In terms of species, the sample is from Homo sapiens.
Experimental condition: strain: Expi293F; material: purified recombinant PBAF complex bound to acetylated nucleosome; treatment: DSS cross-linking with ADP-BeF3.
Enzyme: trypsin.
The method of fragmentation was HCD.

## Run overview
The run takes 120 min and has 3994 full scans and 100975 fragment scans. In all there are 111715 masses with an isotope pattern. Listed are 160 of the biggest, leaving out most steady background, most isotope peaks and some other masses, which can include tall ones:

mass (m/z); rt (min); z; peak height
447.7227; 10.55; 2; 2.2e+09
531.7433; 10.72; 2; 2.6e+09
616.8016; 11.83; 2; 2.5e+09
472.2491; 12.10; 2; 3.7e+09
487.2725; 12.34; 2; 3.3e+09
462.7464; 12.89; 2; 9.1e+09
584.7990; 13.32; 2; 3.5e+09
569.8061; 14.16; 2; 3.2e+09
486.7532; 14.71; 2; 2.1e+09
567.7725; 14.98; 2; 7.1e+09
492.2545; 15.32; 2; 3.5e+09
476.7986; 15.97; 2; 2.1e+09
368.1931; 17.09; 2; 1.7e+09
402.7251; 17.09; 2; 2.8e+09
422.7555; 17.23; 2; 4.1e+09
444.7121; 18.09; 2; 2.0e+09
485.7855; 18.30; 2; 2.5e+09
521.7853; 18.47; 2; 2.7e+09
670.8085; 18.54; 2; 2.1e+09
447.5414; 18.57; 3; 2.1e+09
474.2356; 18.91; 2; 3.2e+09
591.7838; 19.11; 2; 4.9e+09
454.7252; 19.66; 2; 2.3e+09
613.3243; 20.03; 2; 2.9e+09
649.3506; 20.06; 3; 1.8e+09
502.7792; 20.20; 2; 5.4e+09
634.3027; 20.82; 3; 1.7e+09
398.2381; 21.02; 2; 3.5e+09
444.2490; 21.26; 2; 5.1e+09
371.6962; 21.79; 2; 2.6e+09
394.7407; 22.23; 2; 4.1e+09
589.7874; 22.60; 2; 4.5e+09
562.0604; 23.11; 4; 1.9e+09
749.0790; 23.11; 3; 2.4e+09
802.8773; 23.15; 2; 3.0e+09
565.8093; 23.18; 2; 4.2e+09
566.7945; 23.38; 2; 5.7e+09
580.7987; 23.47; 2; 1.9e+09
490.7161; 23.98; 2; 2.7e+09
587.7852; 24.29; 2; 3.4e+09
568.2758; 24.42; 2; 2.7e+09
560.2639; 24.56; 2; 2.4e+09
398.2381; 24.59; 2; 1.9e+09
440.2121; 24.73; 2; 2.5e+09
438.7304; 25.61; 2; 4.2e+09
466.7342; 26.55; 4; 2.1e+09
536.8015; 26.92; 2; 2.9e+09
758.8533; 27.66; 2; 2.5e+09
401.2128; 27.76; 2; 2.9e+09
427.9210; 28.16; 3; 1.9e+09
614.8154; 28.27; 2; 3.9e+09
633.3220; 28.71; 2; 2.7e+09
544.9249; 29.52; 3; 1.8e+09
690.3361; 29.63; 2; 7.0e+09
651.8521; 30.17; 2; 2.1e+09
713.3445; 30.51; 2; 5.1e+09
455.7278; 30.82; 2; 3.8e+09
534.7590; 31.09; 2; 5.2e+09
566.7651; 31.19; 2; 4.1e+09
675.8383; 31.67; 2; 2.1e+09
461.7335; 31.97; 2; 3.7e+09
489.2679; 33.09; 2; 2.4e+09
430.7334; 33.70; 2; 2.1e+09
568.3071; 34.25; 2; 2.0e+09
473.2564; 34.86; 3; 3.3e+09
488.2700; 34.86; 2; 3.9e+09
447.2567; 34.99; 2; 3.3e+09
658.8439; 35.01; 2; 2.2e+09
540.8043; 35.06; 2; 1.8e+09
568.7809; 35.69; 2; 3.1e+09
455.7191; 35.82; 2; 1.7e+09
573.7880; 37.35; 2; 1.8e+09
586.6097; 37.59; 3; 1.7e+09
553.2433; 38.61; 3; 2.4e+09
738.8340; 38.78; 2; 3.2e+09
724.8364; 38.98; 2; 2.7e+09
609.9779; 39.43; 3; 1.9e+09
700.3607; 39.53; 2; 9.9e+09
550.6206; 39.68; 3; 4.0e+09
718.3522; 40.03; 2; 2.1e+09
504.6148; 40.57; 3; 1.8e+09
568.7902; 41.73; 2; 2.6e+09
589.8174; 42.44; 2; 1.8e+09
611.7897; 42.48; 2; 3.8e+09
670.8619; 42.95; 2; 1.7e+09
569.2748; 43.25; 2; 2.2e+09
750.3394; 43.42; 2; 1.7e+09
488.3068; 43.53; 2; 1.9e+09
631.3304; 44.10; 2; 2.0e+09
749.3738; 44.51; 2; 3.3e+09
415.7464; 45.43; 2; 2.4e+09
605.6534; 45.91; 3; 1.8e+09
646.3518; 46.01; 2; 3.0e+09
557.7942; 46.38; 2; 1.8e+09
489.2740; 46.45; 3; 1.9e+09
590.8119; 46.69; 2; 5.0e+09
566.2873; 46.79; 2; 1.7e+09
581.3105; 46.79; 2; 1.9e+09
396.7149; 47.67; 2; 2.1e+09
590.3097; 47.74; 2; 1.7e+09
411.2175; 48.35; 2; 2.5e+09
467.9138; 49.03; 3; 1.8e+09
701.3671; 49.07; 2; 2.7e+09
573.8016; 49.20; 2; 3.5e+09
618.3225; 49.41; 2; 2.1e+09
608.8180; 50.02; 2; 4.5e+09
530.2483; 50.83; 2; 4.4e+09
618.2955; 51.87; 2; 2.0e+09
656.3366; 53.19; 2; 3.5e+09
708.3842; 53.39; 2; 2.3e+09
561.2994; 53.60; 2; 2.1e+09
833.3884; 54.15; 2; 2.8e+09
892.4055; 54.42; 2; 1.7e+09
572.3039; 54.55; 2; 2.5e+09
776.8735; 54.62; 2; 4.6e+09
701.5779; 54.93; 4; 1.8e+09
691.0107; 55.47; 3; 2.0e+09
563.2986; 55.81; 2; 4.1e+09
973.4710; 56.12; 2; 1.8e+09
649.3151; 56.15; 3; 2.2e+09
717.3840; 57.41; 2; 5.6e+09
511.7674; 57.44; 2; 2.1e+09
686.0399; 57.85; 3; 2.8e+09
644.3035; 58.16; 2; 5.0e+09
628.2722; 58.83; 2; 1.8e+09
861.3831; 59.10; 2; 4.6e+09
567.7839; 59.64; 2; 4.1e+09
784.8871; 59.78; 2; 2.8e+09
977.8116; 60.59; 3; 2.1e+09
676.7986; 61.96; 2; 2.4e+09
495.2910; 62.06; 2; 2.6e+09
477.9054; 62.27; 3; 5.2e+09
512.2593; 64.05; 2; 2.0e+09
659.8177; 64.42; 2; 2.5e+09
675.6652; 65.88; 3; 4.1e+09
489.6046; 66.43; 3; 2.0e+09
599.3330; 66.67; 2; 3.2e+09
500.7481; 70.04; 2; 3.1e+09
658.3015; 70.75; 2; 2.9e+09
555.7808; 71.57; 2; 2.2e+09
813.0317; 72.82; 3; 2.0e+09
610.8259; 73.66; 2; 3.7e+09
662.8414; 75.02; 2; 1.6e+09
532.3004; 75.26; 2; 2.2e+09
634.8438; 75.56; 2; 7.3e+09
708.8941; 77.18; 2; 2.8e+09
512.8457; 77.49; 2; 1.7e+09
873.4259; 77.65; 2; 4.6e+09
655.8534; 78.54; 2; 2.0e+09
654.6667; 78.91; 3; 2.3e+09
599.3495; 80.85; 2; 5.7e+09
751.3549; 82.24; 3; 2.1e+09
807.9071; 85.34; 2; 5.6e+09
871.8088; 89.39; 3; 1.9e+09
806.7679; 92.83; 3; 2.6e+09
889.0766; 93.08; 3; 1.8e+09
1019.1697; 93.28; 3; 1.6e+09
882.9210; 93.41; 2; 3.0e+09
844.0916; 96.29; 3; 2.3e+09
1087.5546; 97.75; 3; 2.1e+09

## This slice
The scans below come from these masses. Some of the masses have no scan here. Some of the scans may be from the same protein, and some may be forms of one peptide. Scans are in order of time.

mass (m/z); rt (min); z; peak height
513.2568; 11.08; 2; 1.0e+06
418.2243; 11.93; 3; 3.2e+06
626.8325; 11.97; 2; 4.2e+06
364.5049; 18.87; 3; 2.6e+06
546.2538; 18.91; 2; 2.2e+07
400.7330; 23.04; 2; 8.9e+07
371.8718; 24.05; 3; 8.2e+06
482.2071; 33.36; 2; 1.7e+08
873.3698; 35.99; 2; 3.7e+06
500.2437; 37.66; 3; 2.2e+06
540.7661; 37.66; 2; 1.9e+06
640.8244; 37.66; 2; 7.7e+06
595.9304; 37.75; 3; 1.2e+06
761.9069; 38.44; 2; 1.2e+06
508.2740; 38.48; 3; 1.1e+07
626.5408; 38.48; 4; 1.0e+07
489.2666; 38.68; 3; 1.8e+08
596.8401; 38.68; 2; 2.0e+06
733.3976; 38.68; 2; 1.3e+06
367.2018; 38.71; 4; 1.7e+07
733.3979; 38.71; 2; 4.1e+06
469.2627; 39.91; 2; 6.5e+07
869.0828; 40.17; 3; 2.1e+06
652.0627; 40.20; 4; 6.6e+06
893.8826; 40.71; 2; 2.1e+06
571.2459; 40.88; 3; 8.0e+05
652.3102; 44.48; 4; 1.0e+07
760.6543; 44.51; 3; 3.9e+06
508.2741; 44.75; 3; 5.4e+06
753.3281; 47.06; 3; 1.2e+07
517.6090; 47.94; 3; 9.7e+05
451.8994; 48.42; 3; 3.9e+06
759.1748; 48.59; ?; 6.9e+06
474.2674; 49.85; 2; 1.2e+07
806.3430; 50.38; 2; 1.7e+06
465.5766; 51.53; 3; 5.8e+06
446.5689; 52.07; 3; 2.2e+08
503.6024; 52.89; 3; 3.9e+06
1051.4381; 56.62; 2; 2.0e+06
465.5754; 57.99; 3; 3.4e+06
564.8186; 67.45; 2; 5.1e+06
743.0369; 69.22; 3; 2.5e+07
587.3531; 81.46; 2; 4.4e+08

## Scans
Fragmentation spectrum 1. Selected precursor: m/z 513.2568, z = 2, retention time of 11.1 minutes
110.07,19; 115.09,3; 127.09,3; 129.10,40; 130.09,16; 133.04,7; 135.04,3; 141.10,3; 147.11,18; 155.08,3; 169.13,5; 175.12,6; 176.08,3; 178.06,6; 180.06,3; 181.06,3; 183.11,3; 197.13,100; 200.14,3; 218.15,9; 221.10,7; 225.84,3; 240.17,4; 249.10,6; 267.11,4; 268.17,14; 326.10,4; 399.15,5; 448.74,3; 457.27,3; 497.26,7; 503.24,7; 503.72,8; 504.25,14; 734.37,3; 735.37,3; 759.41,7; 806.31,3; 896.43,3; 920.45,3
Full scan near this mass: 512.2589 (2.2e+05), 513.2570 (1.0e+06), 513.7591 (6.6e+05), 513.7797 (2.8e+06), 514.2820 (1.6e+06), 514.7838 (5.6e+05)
Top candidate: EHNIRNDK
Probability correct: 70%
Source protein: Protein polybromo-1 (PBRM1, Q86U86), if the peptide is right
Fragment matches:
ion	m/z
H immonium	110.07
y1-H2O	129.10
y1-NH3	130.09
y1	147.11
b2-H2O	249.10
b2	267.11
y7^2	448.74
parent-H2O^2	504.25
y6	759.41

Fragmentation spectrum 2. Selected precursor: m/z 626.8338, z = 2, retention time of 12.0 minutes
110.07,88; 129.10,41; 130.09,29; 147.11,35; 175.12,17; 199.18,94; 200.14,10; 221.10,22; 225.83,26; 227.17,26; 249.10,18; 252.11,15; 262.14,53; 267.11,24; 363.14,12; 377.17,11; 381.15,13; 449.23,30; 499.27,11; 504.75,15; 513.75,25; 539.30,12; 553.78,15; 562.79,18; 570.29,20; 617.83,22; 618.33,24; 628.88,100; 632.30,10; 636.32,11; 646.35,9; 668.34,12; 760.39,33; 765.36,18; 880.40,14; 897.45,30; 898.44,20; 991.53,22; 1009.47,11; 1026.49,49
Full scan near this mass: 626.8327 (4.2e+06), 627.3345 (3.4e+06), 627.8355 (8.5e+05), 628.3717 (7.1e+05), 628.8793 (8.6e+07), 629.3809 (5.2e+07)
Top candidate: IIEHNIRN[+0.9840]DK
Probability correct: 99%
Source protein: Protein polybromo-1 (PBRM1, Q86U86)
Fragment matches:
ion	m/z
H immonium	110.07
y1-H2O	129.10
y1-NH3	130.09
y1	147.11
a2	199.18
b2	227.17
int. EH-H2O	249.10
int. HN	252.11
y2	262.14
int. EH	267.11
int. EHN-H2O	363.14
y3	377.17
int. EHN	381.15
y7^2	449.23
y8-H2O^2	504.75
y8^2	513.75
b9^2	553.78
y9^2	570.29
parent-H2O^2	617.83
parent-H2O^2+i	618.33
y5	646.35
y6	760.39
y7	897.45
b8	991.53
y8-NH3	1009.47
y8	1026.49

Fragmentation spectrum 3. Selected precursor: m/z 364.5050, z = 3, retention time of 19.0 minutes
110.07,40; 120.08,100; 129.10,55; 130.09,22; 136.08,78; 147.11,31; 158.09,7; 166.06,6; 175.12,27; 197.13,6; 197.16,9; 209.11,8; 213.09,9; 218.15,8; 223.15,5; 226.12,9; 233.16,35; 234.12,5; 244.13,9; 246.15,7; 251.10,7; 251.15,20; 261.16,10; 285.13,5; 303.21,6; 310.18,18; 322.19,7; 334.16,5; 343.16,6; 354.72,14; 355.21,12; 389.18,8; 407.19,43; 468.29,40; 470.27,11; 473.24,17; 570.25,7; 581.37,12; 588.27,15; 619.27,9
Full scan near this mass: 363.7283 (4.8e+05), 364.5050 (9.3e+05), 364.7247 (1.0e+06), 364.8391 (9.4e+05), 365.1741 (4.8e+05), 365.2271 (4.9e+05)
Top candidate: KDYPDYYK
Probability correct: 99%
Source protein: Protein polybromo-1 (PBRM1, Q86U86)
Fragment matches:
ion	m/z
y1-H2O	129.10
y1-NH3	130.09
Y immonium	136.08
y1	147.11
b2-H2O	226.12
b2	244.13
y2	310.18
y5-H2O^2	334.16
y5^2	343.16
b3-H2O	389.18
b3	407.19
y3	473.24
y4-H2O	570.25
y4	588.27
b5	619.27

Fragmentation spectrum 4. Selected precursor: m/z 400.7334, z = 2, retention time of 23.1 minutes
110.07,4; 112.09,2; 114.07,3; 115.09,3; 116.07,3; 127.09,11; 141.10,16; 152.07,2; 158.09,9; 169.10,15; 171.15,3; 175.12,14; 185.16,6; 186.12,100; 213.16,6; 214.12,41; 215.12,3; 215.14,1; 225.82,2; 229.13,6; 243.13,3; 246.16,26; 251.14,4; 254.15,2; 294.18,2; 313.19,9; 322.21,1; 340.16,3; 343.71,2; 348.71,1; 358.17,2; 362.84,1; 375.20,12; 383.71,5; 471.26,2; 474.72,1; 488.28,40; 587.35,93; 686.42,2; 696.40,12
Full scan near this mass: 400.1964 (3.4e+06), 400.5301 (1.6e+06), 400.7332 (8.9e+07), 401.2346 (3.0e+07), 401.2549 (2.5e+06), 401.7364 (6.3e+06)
Top candidate: NVVLEAR
Probability correct: 99%
Source protein: Protein polybromo-1 (PBRM1, Q86U86)
Fragment matches:
ion	m/z
R-NH3 immonium	112.09
y1-NH3	158.09
y1	175.12
int. VL-CO	185.16
a2	186.12
int. VL	213.16
b2	214.12
int. LE-CO	215.14
y2-NH3	229.13
int. LE	243.13
y2	246.16
y5^2	294.18
b3	313.19
y6^2	343.71
y3-NH3	358.17
y3	375.20
y4-NH3	471.26
y4	488.28
y5	587.35
y6	686.42

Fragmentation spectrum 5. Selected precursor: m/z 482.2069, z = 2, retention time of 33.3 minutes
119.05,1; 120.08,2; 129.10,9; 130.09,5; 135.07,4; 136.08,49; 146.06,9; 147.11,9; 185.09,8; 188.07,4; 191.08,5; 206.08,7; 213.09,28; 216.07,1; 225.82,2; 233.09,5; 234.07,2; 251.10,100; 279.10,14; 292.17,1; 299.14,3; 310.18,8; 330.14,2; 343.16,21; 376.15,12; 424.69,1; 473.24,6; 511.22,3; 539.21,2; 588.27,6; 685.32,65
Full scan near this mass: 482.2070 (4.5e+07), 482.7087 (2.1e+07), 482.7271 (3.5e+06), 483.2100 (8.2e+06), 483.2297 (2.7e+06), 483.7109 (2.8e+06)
Against scan 3, the neutral mass is about 128.09 Da lighter. Shared peaks include scan 3's y1, y2, y3, y4 and y5^2. Shifted by that mass: that scan's b3 to 279.10 (b2 here).
Top candidate: DYPDYYK
Probability correct: 99%
Source protein: Protein polybromo-1 (PBRM1, Q86U86)
Fragment matches:
ion	m/z
y1-H2O	129.10
y1-NH3	130.09
Y immonium	136.08
y1	147.11
int. PD-CO	185.09
int. PD	213.09
a2	251.10
b2	279.10
y2-H2O	292.17
y2	310.18
y5^2	343.16
b3	376.15
y6^2	424.69
y3	473.24
int. YPDY	539.21
y4	588.27
y5	685.32

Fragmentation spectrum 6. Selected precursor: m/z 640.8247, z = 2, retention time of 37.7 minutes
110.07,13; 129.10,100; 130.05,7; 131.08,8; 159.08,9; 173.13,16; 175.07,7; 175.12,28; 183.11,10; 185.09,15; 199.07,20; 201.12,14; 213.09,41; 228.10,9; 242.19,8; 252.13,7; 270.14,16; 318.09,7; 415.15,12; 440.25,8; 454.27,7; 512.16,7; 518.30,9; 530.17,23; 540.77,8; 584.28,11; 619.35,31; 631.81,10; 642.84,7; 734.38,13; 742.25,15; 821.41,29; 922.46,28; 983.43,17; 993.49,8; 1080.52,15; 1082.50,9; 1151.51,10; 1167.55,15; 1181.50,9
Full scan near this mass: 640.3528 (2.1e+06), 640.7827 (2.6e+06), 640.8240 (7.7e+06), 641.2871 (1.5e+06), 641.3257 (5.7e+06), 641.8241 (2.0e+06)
Top candidate: ISSATSDTGSAKR
Probability correct: 99%
Source protein: Protein polybromo-1 (PBRM1, Q86U86)
Fragment matches:
ion	m/z
int. SA-CO	131.08
int. SA	159.08
a2	173.13
int. SS	175.07
y1	175.12
b2-H2O	183.11
b2	201.12
b3-H2O	270.14
y5	518.30
y11^2	540.77
y12^2	584.28
y6	619.35
y7	734.38
y8	821.41
y9	922.46
y10	993.49
y11	1080.52
y12	1167.55

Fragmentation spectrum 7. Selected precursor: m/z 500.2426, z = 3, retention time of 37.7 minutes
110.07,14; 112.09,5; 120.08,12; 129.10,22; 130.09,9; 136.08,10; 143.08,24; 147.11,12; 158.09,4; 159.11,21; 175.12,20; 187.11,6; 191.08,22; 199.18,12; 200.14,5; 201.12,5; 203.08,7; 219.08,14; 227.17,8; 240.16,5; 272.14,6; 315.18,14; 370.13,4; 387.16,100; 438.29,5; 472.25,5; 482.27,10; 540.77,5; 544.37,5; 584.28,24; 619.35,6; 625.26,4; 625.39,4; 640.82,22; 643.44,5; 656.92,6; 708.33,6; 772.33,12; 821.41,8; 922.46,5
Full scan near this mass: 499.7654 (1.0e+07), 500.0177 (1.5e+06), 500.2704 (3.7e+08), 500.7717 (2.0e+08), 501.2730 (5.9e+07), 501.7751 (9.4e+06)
Relative to scan 6, this peptide measures about 218.07 Da heavier. The two peak together, so the shorter may have broken off the longer in the ion source. Shared peaks include that scan's y1, y6, y8, y9, y11^2 and y12^2.
Top candidate: SMISSATSDTGSAKR
Probability correct: 99%
Source protein: Protein polybromo-1 (PBRM1, Q86U86)
Fragment matches:
ion	m/z
R-NH3 immonium	112.09
y1-NH3	158.09
y1	175.12
a2	191.08
b2	219.08
y11^2	540.77
y12^2	584.28
y6	619.35
y13^2	640.82
y8	821.41
y9	922.46

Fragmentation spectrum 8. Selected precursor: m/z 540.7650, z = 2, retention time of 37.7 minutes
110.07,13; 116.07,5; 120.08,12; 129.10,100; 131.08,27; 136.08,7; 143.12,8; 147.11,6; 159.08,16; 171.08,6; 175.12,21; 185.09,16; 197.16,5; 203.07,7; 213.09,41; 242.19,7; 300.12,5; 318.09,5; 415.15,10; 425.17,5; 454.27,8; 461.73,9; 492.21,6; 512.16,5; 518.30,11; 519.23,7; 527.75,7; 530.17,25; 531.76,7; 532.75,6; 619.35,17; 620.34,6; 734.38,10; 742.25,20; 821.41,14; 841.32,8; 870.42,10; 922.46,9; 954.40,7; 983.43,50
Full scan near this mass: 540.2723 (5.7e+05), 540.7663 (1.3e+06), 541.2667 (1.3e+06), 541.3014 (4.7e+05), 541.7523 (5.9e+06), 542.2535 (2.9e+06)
Relative to scan 6, the neutral mass is about 200.12 Da lighter. The two peak together, so the shorter may have broken off the longer in the ion source. Shared peaks include that scan's y1, y5, y6, y7, y8 and y9.
Top candidate: SATSDTGSAKR
Probability correct: 99%
Source protein: Protein polybromo-1 (PBRM1, Q86U86)
Fragment matches:
ion	m/z
a2	131.08
b2	159.08
y1	175.12
y9^2	461.73
y5	518.30
y6	619.35
y7	734.38
y8	821.41
y9	922.46

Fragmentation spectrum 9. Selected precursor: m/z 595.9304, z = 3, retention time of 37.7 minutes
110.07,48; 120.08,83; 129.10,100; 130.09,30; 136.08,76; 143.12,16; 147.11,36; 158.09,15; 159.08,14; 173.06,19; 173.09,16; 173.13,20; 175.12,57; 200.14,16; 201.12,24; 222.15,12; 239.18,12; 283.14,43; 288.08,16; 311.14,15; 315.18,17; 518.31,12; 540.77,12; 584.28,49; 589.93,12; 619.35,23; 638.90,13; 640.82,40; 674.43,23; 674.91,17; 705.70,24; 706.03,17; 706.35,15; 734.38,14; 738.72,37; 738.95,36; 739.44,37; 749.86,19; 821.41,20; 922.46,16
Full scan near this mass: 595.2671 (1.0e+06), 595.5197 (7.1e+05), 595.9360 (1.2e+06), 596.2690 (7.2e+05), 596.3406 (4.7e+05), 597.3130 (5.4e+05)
Relative to scan 7, this peptide measures about 287.06 Da heavier. The peaks in common include that scan's y1, y6, y8, y9, y11^2, y12^2 and y13^2.
Top candidate: DGDSMISSATSDTGSAKR
Probability correct: 90%
Source protein: Protein polybromo-1 (PBRM1, Q86U86)
Fragment matches:
ion	m/z
y1-NH3	158.09
b2	173.06
y1	175.12
b3	288.08
y5	518.31
y11^2	540.77
y12^2	584.28
parent-H2O^3	589.93
y6	619.35
y13^2	640.82
y14^2	706.35
y7	734.38
y15^2	749.86
y8	821.41
y9	922.46

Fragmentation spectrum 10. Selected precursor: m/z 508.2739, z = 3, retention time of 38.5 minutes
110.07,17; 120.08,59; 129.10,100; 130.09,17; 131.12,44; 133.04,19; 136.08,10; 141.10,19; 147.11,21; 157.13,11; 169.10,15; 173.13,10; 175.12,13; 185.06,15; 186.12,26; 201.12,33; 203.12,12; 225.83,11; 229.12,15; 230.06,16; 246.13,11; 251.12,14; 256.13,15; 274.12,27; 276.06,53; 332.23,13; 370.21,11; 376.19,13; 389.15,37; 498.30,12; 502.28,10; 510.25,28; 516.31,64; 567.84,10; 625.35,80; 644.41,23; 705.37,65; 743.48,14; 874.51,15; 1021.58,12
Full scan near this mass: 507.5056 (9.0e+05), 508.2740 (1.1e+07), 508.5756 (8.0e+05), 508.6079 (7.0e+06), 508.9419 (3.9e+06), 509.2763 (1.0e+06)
Top candidate: LC[+57.0215]DLFMVKPSK[+57.0215]K
Probability correct: 90%
Source protein: Protein polybromo-1 (PBRM1, Q86U86)
Fragment matches:
ion	m/z
F immonium	120.08
y1-H2O	129.10
y1-NH3	130.09
C(cam) immonium	133.04
y1	147.11
int. DL-CO	201.12
int. DL	229.12
a2	246.13
b2	274.12
int. C[+57.0215]D	276.06
y2	332.23
int. PSK[+57.0215]	370.21
int. DLF	376.19
b3	389.15
y4-H2O	498.30
parent-H2O^3	502.28
y4	516.31
y9^2	567.84
y10^2	625.35
y5	644.41
y11^2	705.37
y6	743.48
y7	874.51
y8	1021.58

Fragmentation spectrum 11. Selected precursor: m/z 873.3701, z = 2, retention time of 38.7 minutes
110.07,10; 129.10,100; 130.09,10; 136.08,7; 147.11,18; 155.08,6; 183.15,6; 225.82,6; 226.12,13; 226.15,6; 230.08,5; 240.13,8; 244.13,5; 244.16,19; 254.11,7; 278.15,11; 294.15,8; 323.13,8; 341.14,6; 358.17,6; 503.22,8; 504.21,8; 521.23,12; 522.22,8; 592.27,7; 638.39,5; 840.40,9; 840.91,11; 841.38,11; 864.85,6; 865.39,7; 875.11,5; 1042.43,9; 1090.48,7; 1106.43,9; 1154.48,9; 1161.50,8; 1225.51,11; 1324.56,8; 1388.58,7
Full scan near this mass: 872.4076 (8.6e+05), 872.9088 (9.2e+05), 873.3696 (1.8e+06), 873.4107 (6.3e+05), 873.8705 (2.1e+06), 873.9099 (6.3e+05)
Top candidate: NDKYAGEEGM[+15.9949]IEDMK
Probability correct: 95%
Source protein: Protein polybromo-1 (PBRM1, Q86U86)
Fragment matches:
ion	m/z
y1-H2O	129.10
y1-NH3	130.09
Y immonium	136.08
y1	147.11
b2	230.08
y2	278.15
b3-NH3	341.14
b3	358.17
b4-H2O	503.22
b4-NH3	504.21
b4	521.23
y4	522.22
b5	592.27
parent-NH3^2	864.85
y10	1154.48
y11-CH4SO	1161.50
y11	1225.51
y12	1388.58

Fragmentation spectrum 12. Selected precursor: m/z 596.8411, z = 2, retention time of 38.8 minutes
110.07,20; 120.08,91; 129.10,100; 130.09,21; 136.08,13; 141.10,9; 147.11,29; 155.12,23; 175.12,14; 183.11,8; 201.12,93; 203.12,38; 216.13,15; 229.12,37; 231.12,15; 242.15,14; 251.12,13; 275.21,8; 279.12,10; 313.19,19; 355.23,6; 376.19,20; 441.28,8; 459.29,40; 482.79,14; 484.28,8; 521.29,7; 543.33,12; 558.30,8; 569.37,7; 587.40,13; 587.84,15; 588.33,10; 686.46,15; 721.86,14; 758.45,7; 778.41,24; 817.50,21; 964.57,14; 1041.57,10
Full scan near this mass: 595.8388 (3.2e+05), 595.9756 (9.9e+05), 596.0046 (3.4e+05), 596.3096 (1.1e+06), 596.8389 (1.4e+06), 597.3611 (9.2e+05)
Top candidate: DLFMVKPSKK
Probability correct: 99%
Source protein: Protein polybromo-1 (PBRM1, Q86U86)
Fragment matches:
ion	m/z
F immonium	120.08
y1-H2O	129.10
y1-NH3	130.09
y1	147.11
a2	201.12
int. MV-CO	203.12
int. SK	216.13
b2	229.12
int. MV	231.12
int. FM-CO	251.12
y2	275.21
int. FM	279.12
int. KPS	313.19
b3	376.19
y4-H2O	441.28
y4	459.29
y8^2	482.79
y5-H2O	569.37
parent-H2O^2	587.84
parent-NH3^2	588.33
y6	686.46
y7	817.50
y8	964.57

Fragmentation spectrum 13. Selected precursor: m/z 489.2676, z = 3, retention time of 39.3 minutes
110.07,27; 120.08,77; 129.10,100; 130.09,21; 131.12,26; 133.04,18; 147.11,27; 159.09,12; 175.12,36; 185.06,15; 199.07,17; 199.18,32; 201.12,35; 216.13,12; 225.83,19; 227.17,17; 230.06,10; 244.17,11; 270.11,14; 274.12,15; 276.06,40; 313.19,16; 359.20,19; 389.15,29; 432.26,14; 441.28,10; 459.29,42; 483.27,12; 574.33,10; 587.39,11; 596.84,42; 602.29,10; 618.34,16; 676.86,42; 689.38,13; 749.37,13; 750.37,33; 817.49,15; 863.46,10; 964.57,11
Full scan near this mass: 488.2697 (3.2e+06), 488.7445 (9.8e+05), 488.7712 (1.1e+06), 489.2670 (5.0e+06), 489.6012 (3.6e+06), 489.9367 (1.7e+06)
Compared with scan 10, the neutral mass is about 57.02 Da lighter. The peaks in common include scan 10's b2, b3 and y1. Shifted by that mass, divided by the ion's charge: scan 10's y4 to 459.29, y5 to 587.39, y7 to 817.49, y8 to 964.57, y10^2 to 596.84.
Top candidate: LC[+57.0215]DLFMVKPSKK
Probability correct: 99%
Source protein: Protein polybromo-1 (PBRM1, Q86U86)
Fragment matches:
ion	m/z
F immonium	120.08
y1-H2O	129.10
y1-NH3	130.09
C(cam) immonium	133.04
y1	147.11
b2	274.12
int. KPS	313.19
b3	389.15
y4-H2O	441.28
y4	459.29
parent-H2O^3	483.27
y5	587.39
y10^2	596.84
y11^2	676.86
y7	817.49
y8	964.57

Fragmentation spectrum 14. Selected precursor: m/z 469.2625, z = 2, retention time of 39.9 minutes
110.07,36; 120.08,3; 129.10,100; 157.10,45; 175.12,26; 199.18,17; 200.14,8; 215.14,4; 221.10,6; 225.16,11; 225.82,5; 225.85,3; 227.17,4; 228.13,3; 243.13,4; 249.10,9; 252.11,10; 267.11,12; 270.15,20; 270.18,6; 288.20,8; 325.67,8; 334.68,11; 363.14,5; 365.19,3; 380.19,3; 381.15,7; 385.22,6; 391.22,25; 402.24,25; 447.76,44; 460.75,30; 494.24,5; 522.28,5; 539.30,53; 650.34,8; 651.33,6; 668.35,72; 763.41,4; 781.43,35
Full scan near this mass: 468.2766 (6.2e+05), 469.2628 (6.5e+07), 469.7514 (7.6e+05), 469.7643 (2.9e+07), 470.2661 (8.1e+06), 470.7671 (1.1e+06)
Top candidate: [+43.0058]-IIEHNIR
Probability correct: 85%
Source protein: Protein polybromo-1 (PBRM1, Q86U86)
Fragment matches:
ion	m/z
H immonium	110.07
a1	129.10
b1	157.10
y1	175.12
int. NI-CO	200.14
int. IE-CO	215.14
int. NI	228.13
int. IE	243.13
int. EH-H2O	249.10
int. HN	252.11
int. EH	267.11
y4^2	270.15
b2	270.18
y2	288.20
b5^2	325.67
y5^2	334.68
int. EHN-H2O	363.14
int. HNI	365.19
int. IEH	380.19
int. EHN	381.15
y3-NH3	385.22
y6^2	391.22
y3	402.24
parent-NH3^2	460.75
int. IEHN	494.24
y4-NH3	522.28
y4	539.30
y5-NH3	651.33
y5	668.35
b6	763.41
y6	781.43

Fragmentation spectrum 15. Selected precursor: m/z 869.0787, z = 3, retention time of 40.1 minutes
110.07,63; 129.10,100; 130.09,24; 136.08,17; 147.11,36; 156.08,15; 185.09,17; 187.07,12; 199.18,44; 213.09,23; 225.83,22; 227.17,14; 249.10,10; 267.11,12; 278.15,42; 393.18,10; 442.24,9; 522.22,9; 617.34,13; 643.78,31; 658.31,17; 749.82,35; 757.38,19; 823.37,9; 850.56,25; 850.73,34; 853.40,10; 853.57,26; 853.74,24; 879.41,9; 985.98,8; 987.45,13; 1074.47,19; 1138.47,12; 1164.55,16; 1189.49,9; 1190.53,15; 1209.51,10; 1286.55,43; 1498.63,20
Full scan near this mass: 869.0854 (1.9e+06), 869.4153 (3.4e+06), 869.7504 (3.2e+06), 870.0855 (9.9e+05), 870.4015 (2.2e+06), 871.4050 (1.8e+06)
Against scan 11, this peptide measures about 859.49 Da heavier. Shared peaks include that scan's y1, y2 and y4.
Top candidate: IIEHNIRNDKYAGEEGMIEDMK
Probability correct: 90%
Source protein: Protein polybromo-1 (PBRM1, Q86U86)
Fragment matches:
ion	m/z
H immonium	110.07
y1-H2O	129.10
y1-NH3	130.09
Y immonium	136.08
y1	147.11
a2	199.18
b2	227.17
y2	278.15
y3	393.18
y4	522.22
b10^2	617.34
y7	823.37
b17^2	985.98
y10	1138.47
b20^2	1164.55
y11	1209.51

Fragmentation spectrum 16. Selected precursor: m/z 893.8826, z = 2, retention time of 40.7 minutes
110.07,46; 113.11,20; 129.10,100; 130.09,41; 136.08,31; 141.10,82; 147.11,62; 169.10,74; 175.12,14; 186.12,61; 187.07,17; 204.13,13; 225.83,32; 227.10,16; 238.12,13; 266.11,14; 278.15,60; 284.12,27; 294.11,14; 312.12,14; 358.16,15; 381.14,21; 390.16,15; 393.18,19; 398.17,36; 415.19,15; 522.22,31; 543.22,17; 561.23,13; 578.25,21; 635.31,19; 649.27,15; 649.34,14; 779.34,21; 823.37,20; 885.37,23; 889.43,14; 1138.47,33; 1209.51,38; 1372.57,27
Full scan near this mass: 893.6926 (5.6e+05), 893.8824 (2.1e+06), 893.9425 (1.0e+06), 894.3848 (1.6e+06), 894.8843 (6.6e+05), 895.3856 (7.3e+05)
Against scan 11, the neutral mass is about 41.03 Da heavier. Shared peaks include that scan's y1, y2 and y4.
Top candidate: NDK[+57.0215]YAGEEGMIEDMK
Probability correct: 70%
Source protein: Protein polybromo-1 (PBRM1, Q86U86), if the peptide is right
Fragment matches:
ion	m/z
y1-H2O	129.10
y1-NH3	130.09
Y immonium	136.08
y1	147.11
int. GE	187.07
y2	278.15
int. IED	358.16
y3	393.18
b3-NH3	398.17
b3	415.19
y4	522.22
b4-NH3	561.23
b4	578.25
y5	635.31
y13^2	779.34
y7	823.37
parent-NH3^2	885.37
y10	1138.47
y11	1209.51
y12	1372.57

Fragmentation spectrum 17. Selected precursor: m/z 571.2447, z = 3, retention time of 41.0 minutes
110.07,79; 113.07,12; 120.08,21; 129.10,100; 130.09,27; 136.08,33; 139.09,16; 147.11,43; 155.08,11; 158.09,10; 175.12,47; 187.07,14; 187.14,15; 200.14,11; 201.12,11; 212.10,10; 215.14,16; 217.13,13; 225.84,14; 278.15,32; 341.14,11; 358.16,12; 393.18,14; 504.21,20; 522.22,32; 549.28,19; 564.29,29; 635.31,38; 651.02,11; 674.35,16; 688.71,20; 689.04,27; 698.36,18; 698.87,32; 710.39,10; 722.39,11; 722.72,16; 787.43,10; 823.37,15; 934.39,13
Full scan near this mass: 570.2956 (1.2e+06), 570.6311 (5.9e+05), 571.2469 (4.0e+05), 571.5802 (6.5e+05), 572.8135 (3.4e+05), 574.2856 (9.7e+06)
Relative to scan 11, the neutral mass is about 34.01 Da lighter. Shared peaks include that scan's y1, y2 and y4.
Top candidate: NDKYAGEE[-18.0106]GMIEDMK
Probability correct: 55%
Other contenders: NDKYAGE[-18.0106]EGMIEDMK (25%); ND[-18.0106]KYAGEEGMIEDMK (10%)
These differ only in where the modification sits.
Source protein: Protein polybromo-1 (PBRM1, Q86U86)
Fragment matches (first sequence):
ion	m/z
y1-H2O	129.10
y1-NH3	130.09
Y immonium	136.08
y1	147.11
y2	278.15
b3-NH3	341.14
int. IED	358.16
y3	393.18
b4-NH3	504.21
y4	522.22
y5	635.31
y7	823.37
y8	934.39

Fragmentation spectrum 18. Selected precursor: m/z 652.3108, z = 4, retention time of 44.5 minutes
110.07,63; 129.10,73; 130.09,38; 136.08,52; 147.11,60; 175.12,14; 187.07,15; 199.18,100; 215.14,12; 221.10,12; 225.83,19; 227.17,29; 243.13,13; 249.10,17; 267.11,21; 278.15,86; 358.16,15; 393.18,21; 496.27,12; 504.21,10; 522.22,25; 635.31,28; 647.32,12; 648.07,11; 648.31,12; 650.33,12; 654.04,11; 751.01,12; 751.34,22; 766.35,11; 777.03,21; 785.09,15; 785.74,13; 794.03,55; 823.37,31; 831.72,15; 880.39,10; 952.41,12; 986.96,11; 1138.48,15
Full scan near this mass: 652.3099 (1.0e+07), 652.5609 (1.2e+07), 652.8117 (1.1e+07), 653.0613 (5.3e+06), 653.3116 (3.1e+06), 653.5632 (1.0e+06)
Relative to scan 15, this peptide measures about 1.00 Da heavier. Shared peaks include scan 15's b2, y1, y2, y3, y4, y7 and y10.
Top candidate: IIEHNIRN[+0.9840]DKYAGEEGMIEDMK
Probability correct: 55%
Other contenders: IIEHN[+0.9840]IRNDKYAGEEGMIEDMK (30%); IIEHNIRNDKYAGEEGMIEDMK at M+1 (5%)
Source protein: Protein polybromo-1 (PBRM1, Q86U86)
Fragment matches (first sequence):
ion	m/z
H immonium	110.07
y1-H2O	129.10
y1-NH3	130.09
Y immonium	136.08
y1	147.11
int. GE	187.07
a2	199.18
int. IE-CO	215.14
b2	227.17
int. IE	243.13
int. EH-H2O	249.10
int. EH	267.11
y2	278.15
int. IED	358.16
y3	393.18
b8^2	496.27
y4-H2O	504.21
y4	522.22
y5	635.31
y19^3	751.01
y19^3+i	751.34
y6	766.35
b20^3	777.03
y20^3	794.03
y7	823.37
y21^3	831.72
y8	952.41
y10	1138.48

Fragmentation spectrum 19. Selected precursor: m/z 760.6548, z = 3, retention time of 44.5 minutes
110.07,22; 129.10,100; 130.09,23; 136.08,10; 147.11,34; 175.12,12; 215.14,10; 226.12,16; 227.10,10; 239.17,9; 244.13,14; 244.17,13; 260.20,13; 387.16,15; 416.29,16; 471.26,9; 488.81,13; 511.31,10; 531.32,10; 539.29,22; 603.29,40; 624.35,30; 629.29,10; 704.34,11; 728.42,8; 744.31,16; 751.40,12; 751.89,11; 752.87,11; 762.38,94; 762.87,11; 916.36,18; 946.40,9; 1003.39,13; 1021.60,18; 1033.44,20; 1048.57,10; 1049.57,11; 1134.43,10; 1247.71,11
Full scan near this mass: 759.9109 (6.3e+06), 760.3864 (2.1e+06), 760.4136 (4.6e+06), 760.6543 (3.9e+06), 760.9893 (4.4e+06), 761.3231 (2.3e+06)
Top candidate: RDDIEDGDSMISSATSDTGSAK + a sodium ion in place of a proton (+21.982 Da) (site open)
Probability correct: 40%
Source protein: Protein polybromo-1 (PBRM1, Q86U86), if the peptide is right
Fragment matches:
ion	m/z
y1-H2O	129.10
y1-NH3	130.09
y1	147.11
b3	387.16
b5	629.29
b6	744.31
b8	916.36
y10	946.40
b9	1003.39
y11	1033.44
b10	1134.43

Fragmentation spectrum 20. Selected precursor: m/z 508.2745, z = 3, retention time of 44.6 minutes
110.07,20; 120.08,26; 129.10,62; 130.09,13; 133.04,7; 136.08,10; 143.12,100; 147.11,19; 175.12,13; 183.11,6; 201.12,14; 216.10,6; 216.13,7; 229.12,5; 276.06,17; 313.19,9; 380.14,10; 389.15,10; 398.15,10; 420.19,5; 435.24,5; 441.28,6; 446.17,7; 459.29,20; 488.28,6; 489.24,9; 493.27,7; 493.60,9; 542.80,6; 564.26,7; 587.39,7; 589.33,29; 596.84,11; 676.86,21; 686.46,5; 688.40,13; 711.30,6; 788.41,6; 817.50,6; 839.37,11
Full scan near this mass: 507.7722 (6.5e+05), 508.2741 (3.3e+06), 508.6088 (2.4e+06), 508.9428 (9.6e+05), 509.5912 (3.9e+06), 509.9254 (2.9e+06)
Against scan 13, the neutral mass is about 57.02 Da heavier. The peaks in common include scan 13's y1, y4, y5, y7, y10^2 and y11^2. Shifted by that mass: that scan's b3 to 446.17.
Top candidate: [+57.0215]-LC[+57.0215]DLFMVKPSKK
Probability correct: 85%
Source protein: Protein polybromo-1 (PBRM1, Q86U86)
Fragment matches:
ion	m/z
F immonium	120.08
y1-H2O	129.10
y1-NH3	130.09
C(cam) immonium	133.04
a1	143.12
y1	147.11
int. DL-CO	201.12
int. SK	216.13
int. DL	229.12
int. C[+57.0215]D	276.06
int. KPS	313.19
int. C[+57.0215]DL	389.15
y4-H2O	441.28
b3	446.17
y4	459.29
y5	587.39
y10^2	596.84
y11^2	676.86
y6	686.46
y7	817.50

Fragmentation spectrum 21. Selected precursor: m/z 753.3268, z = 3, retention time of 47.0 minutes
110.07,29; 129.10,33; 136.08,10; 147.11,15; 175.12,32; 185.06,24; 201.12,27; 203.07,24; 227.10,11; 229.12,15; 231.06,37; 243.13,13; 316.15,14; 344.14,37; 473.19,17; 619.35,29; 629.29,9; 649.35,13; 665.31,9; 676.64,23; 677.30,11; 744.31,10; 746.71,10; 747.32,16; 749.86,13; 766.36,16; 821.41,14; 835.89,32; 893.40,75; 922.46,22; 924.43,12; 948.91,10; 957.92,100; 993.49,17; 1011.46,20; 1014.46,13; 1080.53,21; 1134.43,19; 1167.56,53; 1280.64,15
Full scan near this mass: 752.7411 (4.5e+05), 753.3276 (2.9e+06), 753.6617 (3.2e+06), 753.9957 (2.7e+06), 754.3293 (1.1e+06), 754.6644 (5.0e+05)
Compared with scan 9, this peptide measures about 472.19 Da heavier. Shared peaks include scan 9's y1, y6, y8, y9 and y15^2.
Top candidate: DDIEDGDSMISSATSDTGSAKR
Probability correct: 99%
Source protein: Protein polybromo-1 (PBRM1, Q86U86)
Fragment matches:
ion	m/z
y1	175.12
int. IS	201.12
a2	203.07
int. DI	229.12
b2	231.06
int. IE	243.13
a3	316.15
b3	344.14
b4	473.19
y6	619.35
y20^3	676.64
parent-H2O^3	747.32
y15^2	749.86
y8	821.41
y17^2	835.89
y18^2	893.40
y9	922.46
y19-H2O^2	948.91
y19^2	957.92
y10	993.49
y20^2	1014.46
y11	1080.53
y12	1167.56
y13	1280.64

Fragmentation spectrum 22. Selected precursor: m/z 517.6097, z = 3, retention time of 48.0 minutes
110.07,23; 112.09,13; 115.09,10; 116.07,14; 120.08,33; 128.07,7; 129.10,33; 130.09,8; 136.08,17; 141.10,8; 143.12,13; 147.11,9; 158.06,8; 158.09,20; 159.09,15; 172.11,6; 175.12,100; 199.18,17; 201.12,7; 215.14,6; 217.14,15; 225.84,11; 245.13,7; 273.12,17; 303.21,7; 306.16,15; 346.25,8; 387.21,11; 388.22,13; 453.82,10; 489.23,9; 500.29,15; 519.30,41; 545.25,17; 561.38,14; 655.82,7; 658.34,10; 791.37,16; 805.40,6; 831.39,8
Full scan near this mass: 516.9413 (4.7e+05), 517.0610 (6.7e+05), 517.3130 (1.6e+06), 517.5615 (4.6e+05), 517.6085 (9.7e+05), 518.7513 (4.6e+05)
Top candidate: no reliable match

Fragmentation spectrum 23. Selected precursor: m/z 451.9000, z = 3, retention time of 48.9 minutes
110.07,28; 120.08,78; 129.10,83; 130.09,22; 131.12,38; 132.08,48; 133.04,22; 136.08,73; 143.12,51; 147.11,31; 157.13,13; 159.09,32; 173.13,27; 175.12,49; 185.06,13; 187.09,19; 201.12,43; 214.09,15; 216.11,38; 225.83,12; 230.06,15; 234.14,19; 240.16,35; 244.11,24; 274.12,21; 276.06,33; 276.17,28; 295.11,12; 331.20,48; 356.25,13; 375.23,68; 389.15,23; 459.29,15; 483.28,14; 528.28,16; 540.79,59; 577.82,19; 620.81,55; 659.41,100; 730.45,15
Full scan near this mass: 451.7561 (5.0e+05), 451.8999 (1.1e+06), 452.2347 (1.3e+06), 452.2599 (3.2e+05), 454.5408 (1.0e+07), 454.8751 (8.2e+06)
Relative to scan 13, this peptide measures about 112.10 Da lighter. Recurring here: scan 13's b2, b3 and y1. Moved by the same mass, divided by the ion's charge: that scan's y10^2 to 540.79 (y9^2 here), y11^2 to 620.81 (y10^2 here).
Top candidate: LC[+57.0215]DLFM[+15.9949]VKPSK
Probability correct: 99%
Source protein: Protein polybromo-1 (PBRM1, Q86U86)
Fragment matches:
ion	m/z
F immonium	120.08
y1-H2O	129.10
y1-NH3	130.09
C(cam) immonium	133.04
y1	147.11
y2	234.14
b2	274.12
y3	331.20
b3	389.15
y4	459.29
y8^2	483.28
y9^2	540.79
y10^2	620.81

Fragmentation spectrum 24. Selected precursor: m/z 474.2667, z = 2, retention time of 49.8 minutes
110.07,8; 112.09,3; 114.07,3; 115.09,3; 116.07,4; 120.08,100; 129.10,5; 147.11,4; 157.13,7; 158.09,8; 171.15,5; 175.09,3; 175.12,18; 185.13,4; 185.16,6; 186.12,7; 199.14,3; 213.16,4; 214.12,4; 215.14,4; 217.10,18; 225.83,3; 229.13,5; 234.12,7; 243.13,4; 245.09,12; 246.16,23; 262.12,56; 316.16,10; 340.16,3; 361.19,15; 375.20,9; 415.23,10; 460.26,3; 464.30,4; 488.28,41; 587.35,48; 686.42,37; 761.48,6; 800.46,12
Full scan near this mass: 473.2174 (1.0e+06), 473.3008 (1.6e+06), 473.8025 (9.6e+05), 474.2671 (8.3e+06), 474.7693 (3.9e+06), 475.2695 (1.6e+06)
Against scan 4, the neutral mass is about 147.07 Da heavier. Recurring here: that scan's y1, y2, y3, y4, y5 and y6. Moved by the same mass: scan 4's b2 to 361.19 (b3 here), b3 to 460.26 (b4 here).
Top candidate: FNVVLEAR
Probability correct: 99%
Source protein: Protein polybromo-1 (PBRM1, Q86U86)
Fragment matches:
ion	m/z
R-NH3 immonium	112.09
F immonium	120.08
y1-NH3	158.09
int. VV-CO	171.15
y1	175.12
int. VL-CO	185.16
int. NV-CO	186.12
int. VV	199.14
int. VL	213.16
int. NV	214.12
int. LE-CO	215.14
y2-NH3	229.13
a2	234.12
int. LE	243.13
b2-NH3	245.09
y2	246.16
b2	262.12
b3	361.19
y3	375.20
b4	460.26
y4	488.28
y5	587.35
y6	686.42
y7	800.46

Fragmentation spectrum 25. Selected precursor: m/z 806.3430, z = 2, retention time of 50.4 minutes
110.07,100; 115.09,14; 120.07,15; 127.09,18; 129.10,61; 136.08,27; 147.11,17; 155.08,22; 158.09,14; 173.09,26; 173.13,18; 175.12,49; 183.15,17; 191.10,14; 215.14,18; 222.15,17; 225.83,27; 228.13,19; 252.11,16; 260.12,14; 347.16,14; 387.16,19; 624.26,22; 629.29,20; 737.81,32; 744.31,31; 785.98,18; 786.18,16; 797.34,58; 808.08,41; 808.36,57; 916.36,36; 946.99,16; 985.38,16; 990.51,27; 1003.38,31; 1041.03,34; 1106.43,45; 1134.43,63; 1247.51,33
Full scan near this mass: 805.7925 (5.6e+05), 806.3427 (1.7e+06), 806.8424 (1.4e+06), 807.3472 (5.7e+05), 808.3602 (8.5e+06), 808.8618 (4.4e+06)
Top candidate: RDDIEDGDSMISSAT
Probability correct: 99%
Source protein: Protein polybromo-1 (PBRM1, Q86U86)
Fragment matches:
ion	m/z
y1	120.07
y2-H2O	173.09
y2	191.10
y3-H2O	260.12
y4-H2O	347.16
b3	387.16
b11^2	624.26
b5	629.29
b14-H2O^2	737.81
b6	744.31
parent-H2O^2	797.34
b8	916.36
b9-H2O	985.38
b9	1003.38
a10	1106.43
b10	1134.43
b11	1247.51

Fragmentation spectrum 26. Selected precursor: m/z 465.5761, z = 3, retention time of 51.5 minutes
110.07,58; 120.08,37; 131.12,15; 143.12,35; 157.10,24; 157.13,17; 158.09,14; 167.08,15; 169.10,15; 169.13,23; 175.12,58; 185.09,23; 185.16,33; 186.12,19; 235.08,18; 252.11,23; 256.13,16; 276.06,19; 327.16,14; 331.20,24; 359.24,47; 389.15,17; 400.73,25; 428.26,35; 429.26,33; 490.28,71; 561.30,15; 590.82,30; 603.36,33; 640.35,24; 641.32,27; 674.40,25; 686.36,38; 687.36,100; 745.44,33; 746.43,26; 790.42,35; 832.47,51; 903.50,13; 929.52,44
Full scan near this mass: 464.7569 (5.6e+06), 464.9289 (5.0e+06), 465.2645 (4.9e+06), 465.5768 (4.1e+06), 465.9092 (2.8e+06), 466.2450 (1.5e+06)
Top candidate: LC[+57.0215]DLFMVK[+57.0215]PSK
Probability correct: 20%
Other contenders: LC[+57.0215]DLFM[+57.0215]VKPSK (15%)
These differ only in where the modification sits.
Source protein: Protein polybromo-1 (PBRM1, Q86U86), if the peptide is right
Fragment matches (first sequence):
ion	m/z
F immonium	120.08
y3-H2O^2	157.10
y3	331.20
b3	389.15
y9^2	561.30
y10^2	641.32
y6	746.43

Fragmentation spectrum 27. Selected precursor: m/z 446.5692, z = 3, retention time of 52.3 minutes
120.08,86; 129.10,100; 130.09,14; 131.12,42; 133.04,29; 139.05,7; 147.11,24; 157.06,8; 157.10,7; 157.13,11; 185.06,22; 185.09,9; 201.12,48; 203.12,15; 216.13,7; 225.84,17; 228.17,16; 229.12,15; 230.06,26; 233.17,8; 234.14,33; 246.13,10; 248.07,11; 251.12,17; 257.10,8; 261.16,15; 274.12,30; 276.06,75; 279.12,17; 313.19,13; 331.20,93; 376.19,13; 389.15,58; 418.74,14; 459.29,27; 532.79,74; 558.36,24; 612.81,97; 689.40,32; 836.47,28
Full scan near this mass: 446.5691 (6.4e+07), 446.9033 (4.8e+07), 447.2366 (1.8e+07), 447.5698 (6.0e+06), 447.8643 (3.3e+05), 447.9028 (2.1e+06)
Against scan 23, the neutral mass is about 15.99 Da lighter. The peaks in common include scan 23's b2, b3, y1, y2, y3 and y4. Moved by the same mass, divided by the ion's charge: that scan's y9^2 to 532.79, y10^2 to 612.81.
Top candidate: LC[+57.0215]DLFMVKPSK
Probability correct: 99%
Source protein: Protein polybromo-1 (PBRM1, Q86U86)
Fragment matches:
ion	m/z
F immonium	120.08
y1-H2O	129.10
y1-NH3	130.09
C(cam) immonium	133.04
y1	147.11
y3-H2O^2	157.10
int. PS	185.09
int. DL-CO	201.12
y2-H2O	216.13
int. VK	228.17
int. DL	229.12
int. LF-CO	233.17
y2	234.14
a2	246.13
int. C[+57.0215]D-CO	248.07
int. FM-CO	251.12
int. LF	261.16
b2	274.12
int. C[+57.0215]D	276.06
int. FM	279.12
y3-H2O	313.19
y3	331.20
int. DLF	376.19
b3	389.15
y7^2	418.74
y4	459.29
y9^2	532.79
y5	558.36
y10^2	612.81
y6	689.40
y7	836.47

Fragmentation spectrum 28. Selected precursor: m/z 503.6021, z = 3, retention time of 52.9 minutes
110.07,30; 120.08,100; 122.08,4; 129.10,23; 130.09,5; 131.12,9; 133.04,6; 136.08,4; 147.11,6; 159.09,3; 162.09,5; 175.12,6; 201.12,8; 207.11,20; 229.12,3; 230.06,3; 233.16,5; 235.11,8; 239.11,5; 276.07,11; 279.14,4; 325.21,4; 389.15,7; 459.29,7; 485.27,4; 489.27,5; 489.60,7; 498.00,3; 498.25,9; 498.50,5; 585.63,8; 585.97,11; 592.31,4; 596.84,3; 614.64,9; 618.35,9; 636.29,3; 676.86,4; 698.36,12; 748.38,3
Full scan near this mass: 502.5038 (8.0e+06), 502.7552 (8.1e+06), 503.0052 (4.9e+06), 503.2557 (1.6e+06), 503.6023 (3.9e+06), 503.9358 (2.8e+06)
Top candidate: LC[+57.0215]DLFMVK[+43.0058]PSKK
Probability correct: 20%
Other contenders: [+43.0058]-LC[+57.0215]DLFMVKPSKK (10%)
These differ only in where the modification sits.
Source protein: Protein polybromo-1 (PBRM1, Q86U86), if the peptide is right
Fragment matches (first sequence):
ion	m/z
F immonium	120.08
y1-H2O	129.10
y1-NH3	130.09
C(cam) immonium	133.04
y1	147.11
b3	389.15
y4	459.29
y10^2	618.35
y11^2	698.36

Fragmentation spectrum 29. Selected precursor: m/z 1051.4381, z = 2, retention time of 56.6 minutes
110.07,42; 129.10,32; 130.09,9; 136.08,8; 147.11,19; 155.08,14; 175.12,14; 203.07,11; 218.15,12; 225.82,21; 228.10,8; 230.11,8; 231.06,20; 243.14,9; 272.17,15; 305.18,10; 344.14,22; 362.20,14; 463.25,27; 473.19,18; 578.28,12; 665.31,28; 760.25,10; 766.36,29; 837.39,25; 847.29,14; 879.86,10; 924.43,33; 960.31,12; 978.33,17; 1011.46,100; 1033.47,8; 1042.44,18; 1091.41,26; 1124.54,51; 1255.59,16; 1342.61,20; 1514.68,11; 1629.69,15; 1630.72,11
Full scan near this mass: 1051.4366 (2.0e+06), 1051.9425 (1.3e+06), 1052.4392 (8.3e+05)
Relative to scan 21, this peptide measures about 156.10 Da lighter. The peaks in common include that scan's b2, b3 and b4. Shifted by that mass: scan 21's y6 to 463.25 (y5 here), y8 to 665.31 (y7 here), y9 to 766.36 (y8 here), y10 to 837.39 (y9 here), y11 to 924.43 (y10 here).
Top candidate: DDIEDGDSMISSATSDTGSAK
Probability correct: 99%
Source protein: Protein polybromo-1 (PBRM1, Q86U86)
Fragment matches:
ion	m/z
y1-H2O	129.10
y1-NH3	130.09
y1	147.11
a2	203.07
y2	218.15
b2	231.06
int. IE	243.14
y3	305.18
b3	344.14
y4	362.20
y5	463.25
b4	473.19
y6	578.28
y7	665.31
b7	760.25
y8	766.36
y9	837.39
b8	847.29
y18^2	879.86
y10	924.43
b9-H2O	960.31
b9	978.33
y11	1011.46
parent-H2O^2	1042.44
b10	1091.41
y12	1124.54
y13	1255.59
y14	1342.61
y16	1514.68
y17	1629.69

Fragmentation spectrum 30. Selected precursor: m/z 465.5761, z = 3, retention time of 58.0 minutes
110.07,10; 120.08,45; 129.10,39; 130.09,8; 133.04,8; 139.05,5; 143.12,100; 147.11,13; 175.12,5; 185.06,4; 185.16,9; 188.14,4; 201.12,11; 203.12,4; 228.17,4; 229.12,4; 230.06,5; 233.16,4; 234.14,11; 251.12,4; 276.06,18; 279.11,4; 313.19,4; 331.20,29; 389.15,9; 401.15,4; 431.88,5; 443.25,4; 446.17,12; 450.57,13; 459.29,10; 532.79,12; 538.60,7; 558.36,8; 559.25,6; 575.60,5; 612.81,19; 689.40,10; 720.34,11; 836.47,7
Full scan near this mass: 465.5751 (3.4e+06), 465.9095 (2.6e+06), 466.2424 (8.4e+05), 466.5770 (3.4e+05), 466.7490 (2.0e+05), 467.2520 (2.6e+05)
Compared with scan 27, this peptide measures about 57.02 Da heavier. Shared peaks include that scan's y2, y3, y4, y5, y6, y7, y9^2 and y10^2. Moved by the same mass: scan 27's b3 to 446.17.
Top candidate: [+57.0215]-LC[+57.0215]DLFMVKPSK
Probability correct: 90%
Source protein: Protein polybromo-1 (PBRM1, Q86U86)
Fragment matches:
ion	m/z
F immonium	120.08
y1-H2O	129.10
y1-NH3	130.09
C(cam) immonium	133.04
a1	143.12
y1	147.11
int. DL-CO	201.12
int. VK	228.17
int. DL	229.12
y2	234.14
int. FM-CO	251.12
int. C[+57.0215]D	276.06
int. FM	279.11
y3-H2O	313.19
y3	331.20
int. C[+57.0215]DL	389.15
b3	446.17
y4	459.29
y9^2	532.79
y5	558.36
b4	559.25
y10^2	612.81
y6	689.40
y7	836.47

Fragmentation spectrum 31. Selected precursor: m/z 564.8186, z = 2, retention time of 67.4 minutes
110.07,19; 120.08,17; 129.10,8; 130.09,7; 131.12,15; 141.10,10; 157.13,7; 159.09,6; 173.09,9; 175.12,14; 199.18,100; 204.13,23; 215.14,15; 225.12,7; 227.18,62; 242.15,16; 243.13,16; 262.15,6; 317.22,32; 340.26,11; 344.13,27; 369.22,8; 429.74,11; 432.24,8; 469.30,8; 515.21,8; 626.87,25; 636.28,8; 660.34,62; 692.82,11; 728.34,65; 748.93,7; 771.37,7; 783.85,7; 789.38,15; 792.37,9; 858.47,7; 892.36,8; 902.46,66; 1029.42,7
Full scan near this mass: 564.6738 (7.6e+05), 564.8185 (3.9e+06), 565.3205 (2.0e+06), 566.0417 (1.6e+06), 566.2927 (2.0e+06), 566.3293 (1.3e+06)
Top candidate: not identified

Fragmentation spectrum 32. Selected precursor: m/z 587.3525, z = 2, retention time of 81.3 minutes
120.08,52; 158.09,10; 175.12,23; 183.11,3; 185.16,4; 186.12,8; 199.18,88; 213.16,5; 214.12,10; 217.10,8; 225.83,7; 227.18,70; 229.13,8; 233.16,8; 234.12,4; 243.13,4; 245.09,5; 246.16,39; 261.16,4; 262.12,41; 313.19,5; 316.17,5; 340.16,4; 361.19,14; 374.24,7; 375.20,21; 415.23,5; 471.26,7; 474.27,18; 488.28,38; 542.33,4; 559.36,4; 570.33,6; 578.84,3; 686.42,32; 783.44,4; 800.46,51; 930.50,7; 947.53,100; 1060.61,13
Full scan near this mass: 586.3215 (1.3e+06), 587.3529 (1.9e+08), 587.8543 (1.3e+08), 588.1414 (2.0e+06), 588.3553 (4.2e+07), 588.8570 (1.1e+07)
Relative to scan 24, the neutral mass is about 226.17 Da heavier. Shared peaks include that scan's y1, y2, y3 and y7. Moved by the same mass: scan 24's b2 to 488.28 (b4 here), b4 to 686.42 (b6 here).
Top candidate: ILFNVVLEAR
Probability correct: 99%
Source protein: Protein polybromo-1 (PBRM1, Q86U86)
Fragment matches:
ion	m/z
F immonium	120.08
y1-NH3	158.09
y1	175.12
int. VL-CO	185.16
int. NV-CO	186.12
a2	199.18
int. VL	213.16
int. NV	214.12
b2	227.18
y2-NH3	229.13
int. LF-CO	233.16
int. FN-CO	234.12
int. LE	243.13
y2	246.16
int. LF	261.16
int. FN	262.12
int. NVV	313.19
int. FNV	361.19
b3	374.24
y3	375.20
b4-NH3	471.26
y8^2	474.27
b4	488.28
b5-NH3	570.33
parent-NH3^2	578.84
b6	686.42
y7-NH3	783.44
y7	800.46
y8-NH3	930.50
y8	947.53
y9	1060.61

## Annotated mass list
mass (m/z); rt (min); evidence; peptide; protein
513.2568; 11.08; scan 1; EHNIRNDK (uncertain); PBRM1, if the peptide is right
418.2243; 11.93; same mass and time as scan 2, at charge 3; IIEHNIRN[+0.9840]DK; PBRM1
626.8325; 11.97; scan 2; IIEHNIRN[+0.9840]DK; PBRM1
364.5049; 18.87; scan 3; KDYPDYYK; PBRM1
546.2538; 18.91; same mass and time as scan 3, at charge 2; KDYPDYYK; PBRM1
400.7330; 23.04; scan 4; NVVLEAR; PBRM1
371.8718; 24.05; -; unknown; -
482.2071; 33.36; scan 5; DYPDYYK; PBRM1
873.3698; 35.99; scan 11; NDKYAGEEGM[+15.9949]IEDMK; PBRM1
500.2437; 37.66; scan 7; SMISSATSDTGSAKR; PBRM1
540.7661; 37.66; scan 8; SATSDTGSAKR; PBRM1
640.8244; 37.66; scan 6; ISSATSDTGSAKR; PBRM1
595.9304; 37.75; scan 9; DGDSMISSATSDTGSAKR; PBRM1
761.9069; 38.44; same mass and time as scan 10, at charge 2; LC[+57.0215]DLFMVKPSK[+57.0215]K; PBRM1
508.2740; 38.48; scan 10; LC[+57.0215]DLFMVKPSK[+57.0215]K; PBRM1
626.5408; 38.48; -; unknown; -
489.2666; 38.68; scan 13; LC[+57.0215]DLFMVKPSKK; PBRM1
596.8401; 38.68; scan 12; DLFMVKPSKK; PBRM1
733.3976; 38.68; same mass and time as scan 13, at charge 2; LC[+57.0215]DLFMVKPSKK; PBRM1
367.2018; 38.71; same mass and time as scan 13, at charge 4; LC[+57.0215]DLFMVKPSKK; PBRM1
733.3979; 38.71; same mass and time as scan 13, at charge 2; LC[+57.0215]DLFMVKPSKK; PBRM1
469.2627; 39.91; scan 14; [+43.0058]-IIEHNIR; PBRM1
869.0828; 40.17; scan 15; IIEHNIRNDKYAGEEGMIEDMK; PBRM1
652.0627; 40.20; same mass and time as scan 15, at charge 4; IIEHNIRNDKYAGEEGMIEDMK; PBRM1
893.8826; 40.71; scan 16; NDK[+57.0215]YAGEEGMIEDMK (uncertain); PBRM1, if the peptide is right
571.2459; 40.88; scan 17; NDKYAGEE[-18.0106]GMIEDMK (site uncertain); PBRM1
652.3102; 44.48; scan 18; IIEHNIRN[+0.9840]DKYAGEEGMIEDMK (modification uncertain); PBRM1
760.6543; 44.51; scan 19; RDDIEDGDSMISSATSDTGSAK + a sodium ion in place of a proton (+21.982 Da) (site open) (only a guess); PBRM1, if the peptide is right
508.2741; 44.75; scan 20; [+57.0215]-LC[+57.0215]DLFMVKPSKK; PBRM1
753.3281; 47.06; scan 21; DDIEDGDSMISSATSDTGSAKR; PBRM1
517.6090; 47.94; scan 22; unknown; -
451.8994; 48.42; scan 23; LC[+57.0215]DLFM[+15.9949]VKPSK; PBRM1
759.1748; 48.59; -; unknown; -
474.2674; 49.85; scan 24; FNVVLEAR; PBRM1
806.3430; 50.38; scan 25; RDDIEDGDSMISSAT; PBRM1
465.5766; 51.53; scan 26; LC[+57.0215]DLFMVK[+57.0215]PSK (only a guess); PBRM1, if the peptide is right
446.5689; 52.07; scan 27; LC[+57.0215]DLFMVKPSK; PBRM1
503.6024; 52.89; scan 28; LC[+57.0215]DLFMVK[+43.0058]PSKK (only a guess); PBRM1, if the peptide is right
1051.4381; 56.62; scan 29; DDIEDGDSMISSATSDTGSAK; PBRM1
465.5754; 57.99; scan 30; [+57.0215]-LC[+57.0215]DLFMVKPSK; PBRM1
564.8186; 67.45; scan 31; unknown; -
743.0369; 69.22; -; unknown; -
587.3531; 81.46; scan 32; ILFNVVLEAR; PBRM1

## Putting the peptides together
- Scans 2, 3, 4, 5, 6, 7, 8, 9, 10, 11, 12, 13, 14, 15, 17, 18, 20, 21, 23, 24, 25, 27, 29, 30 and 32: 19 peptides of Protein polybromo-1 (PBRM1, Q86U86). These scans cover residues 490-512, 525-534, 542-560 and 570-591 of its 1689 residues. Scans 1, 16, 19, 26 and 28 may belong here too.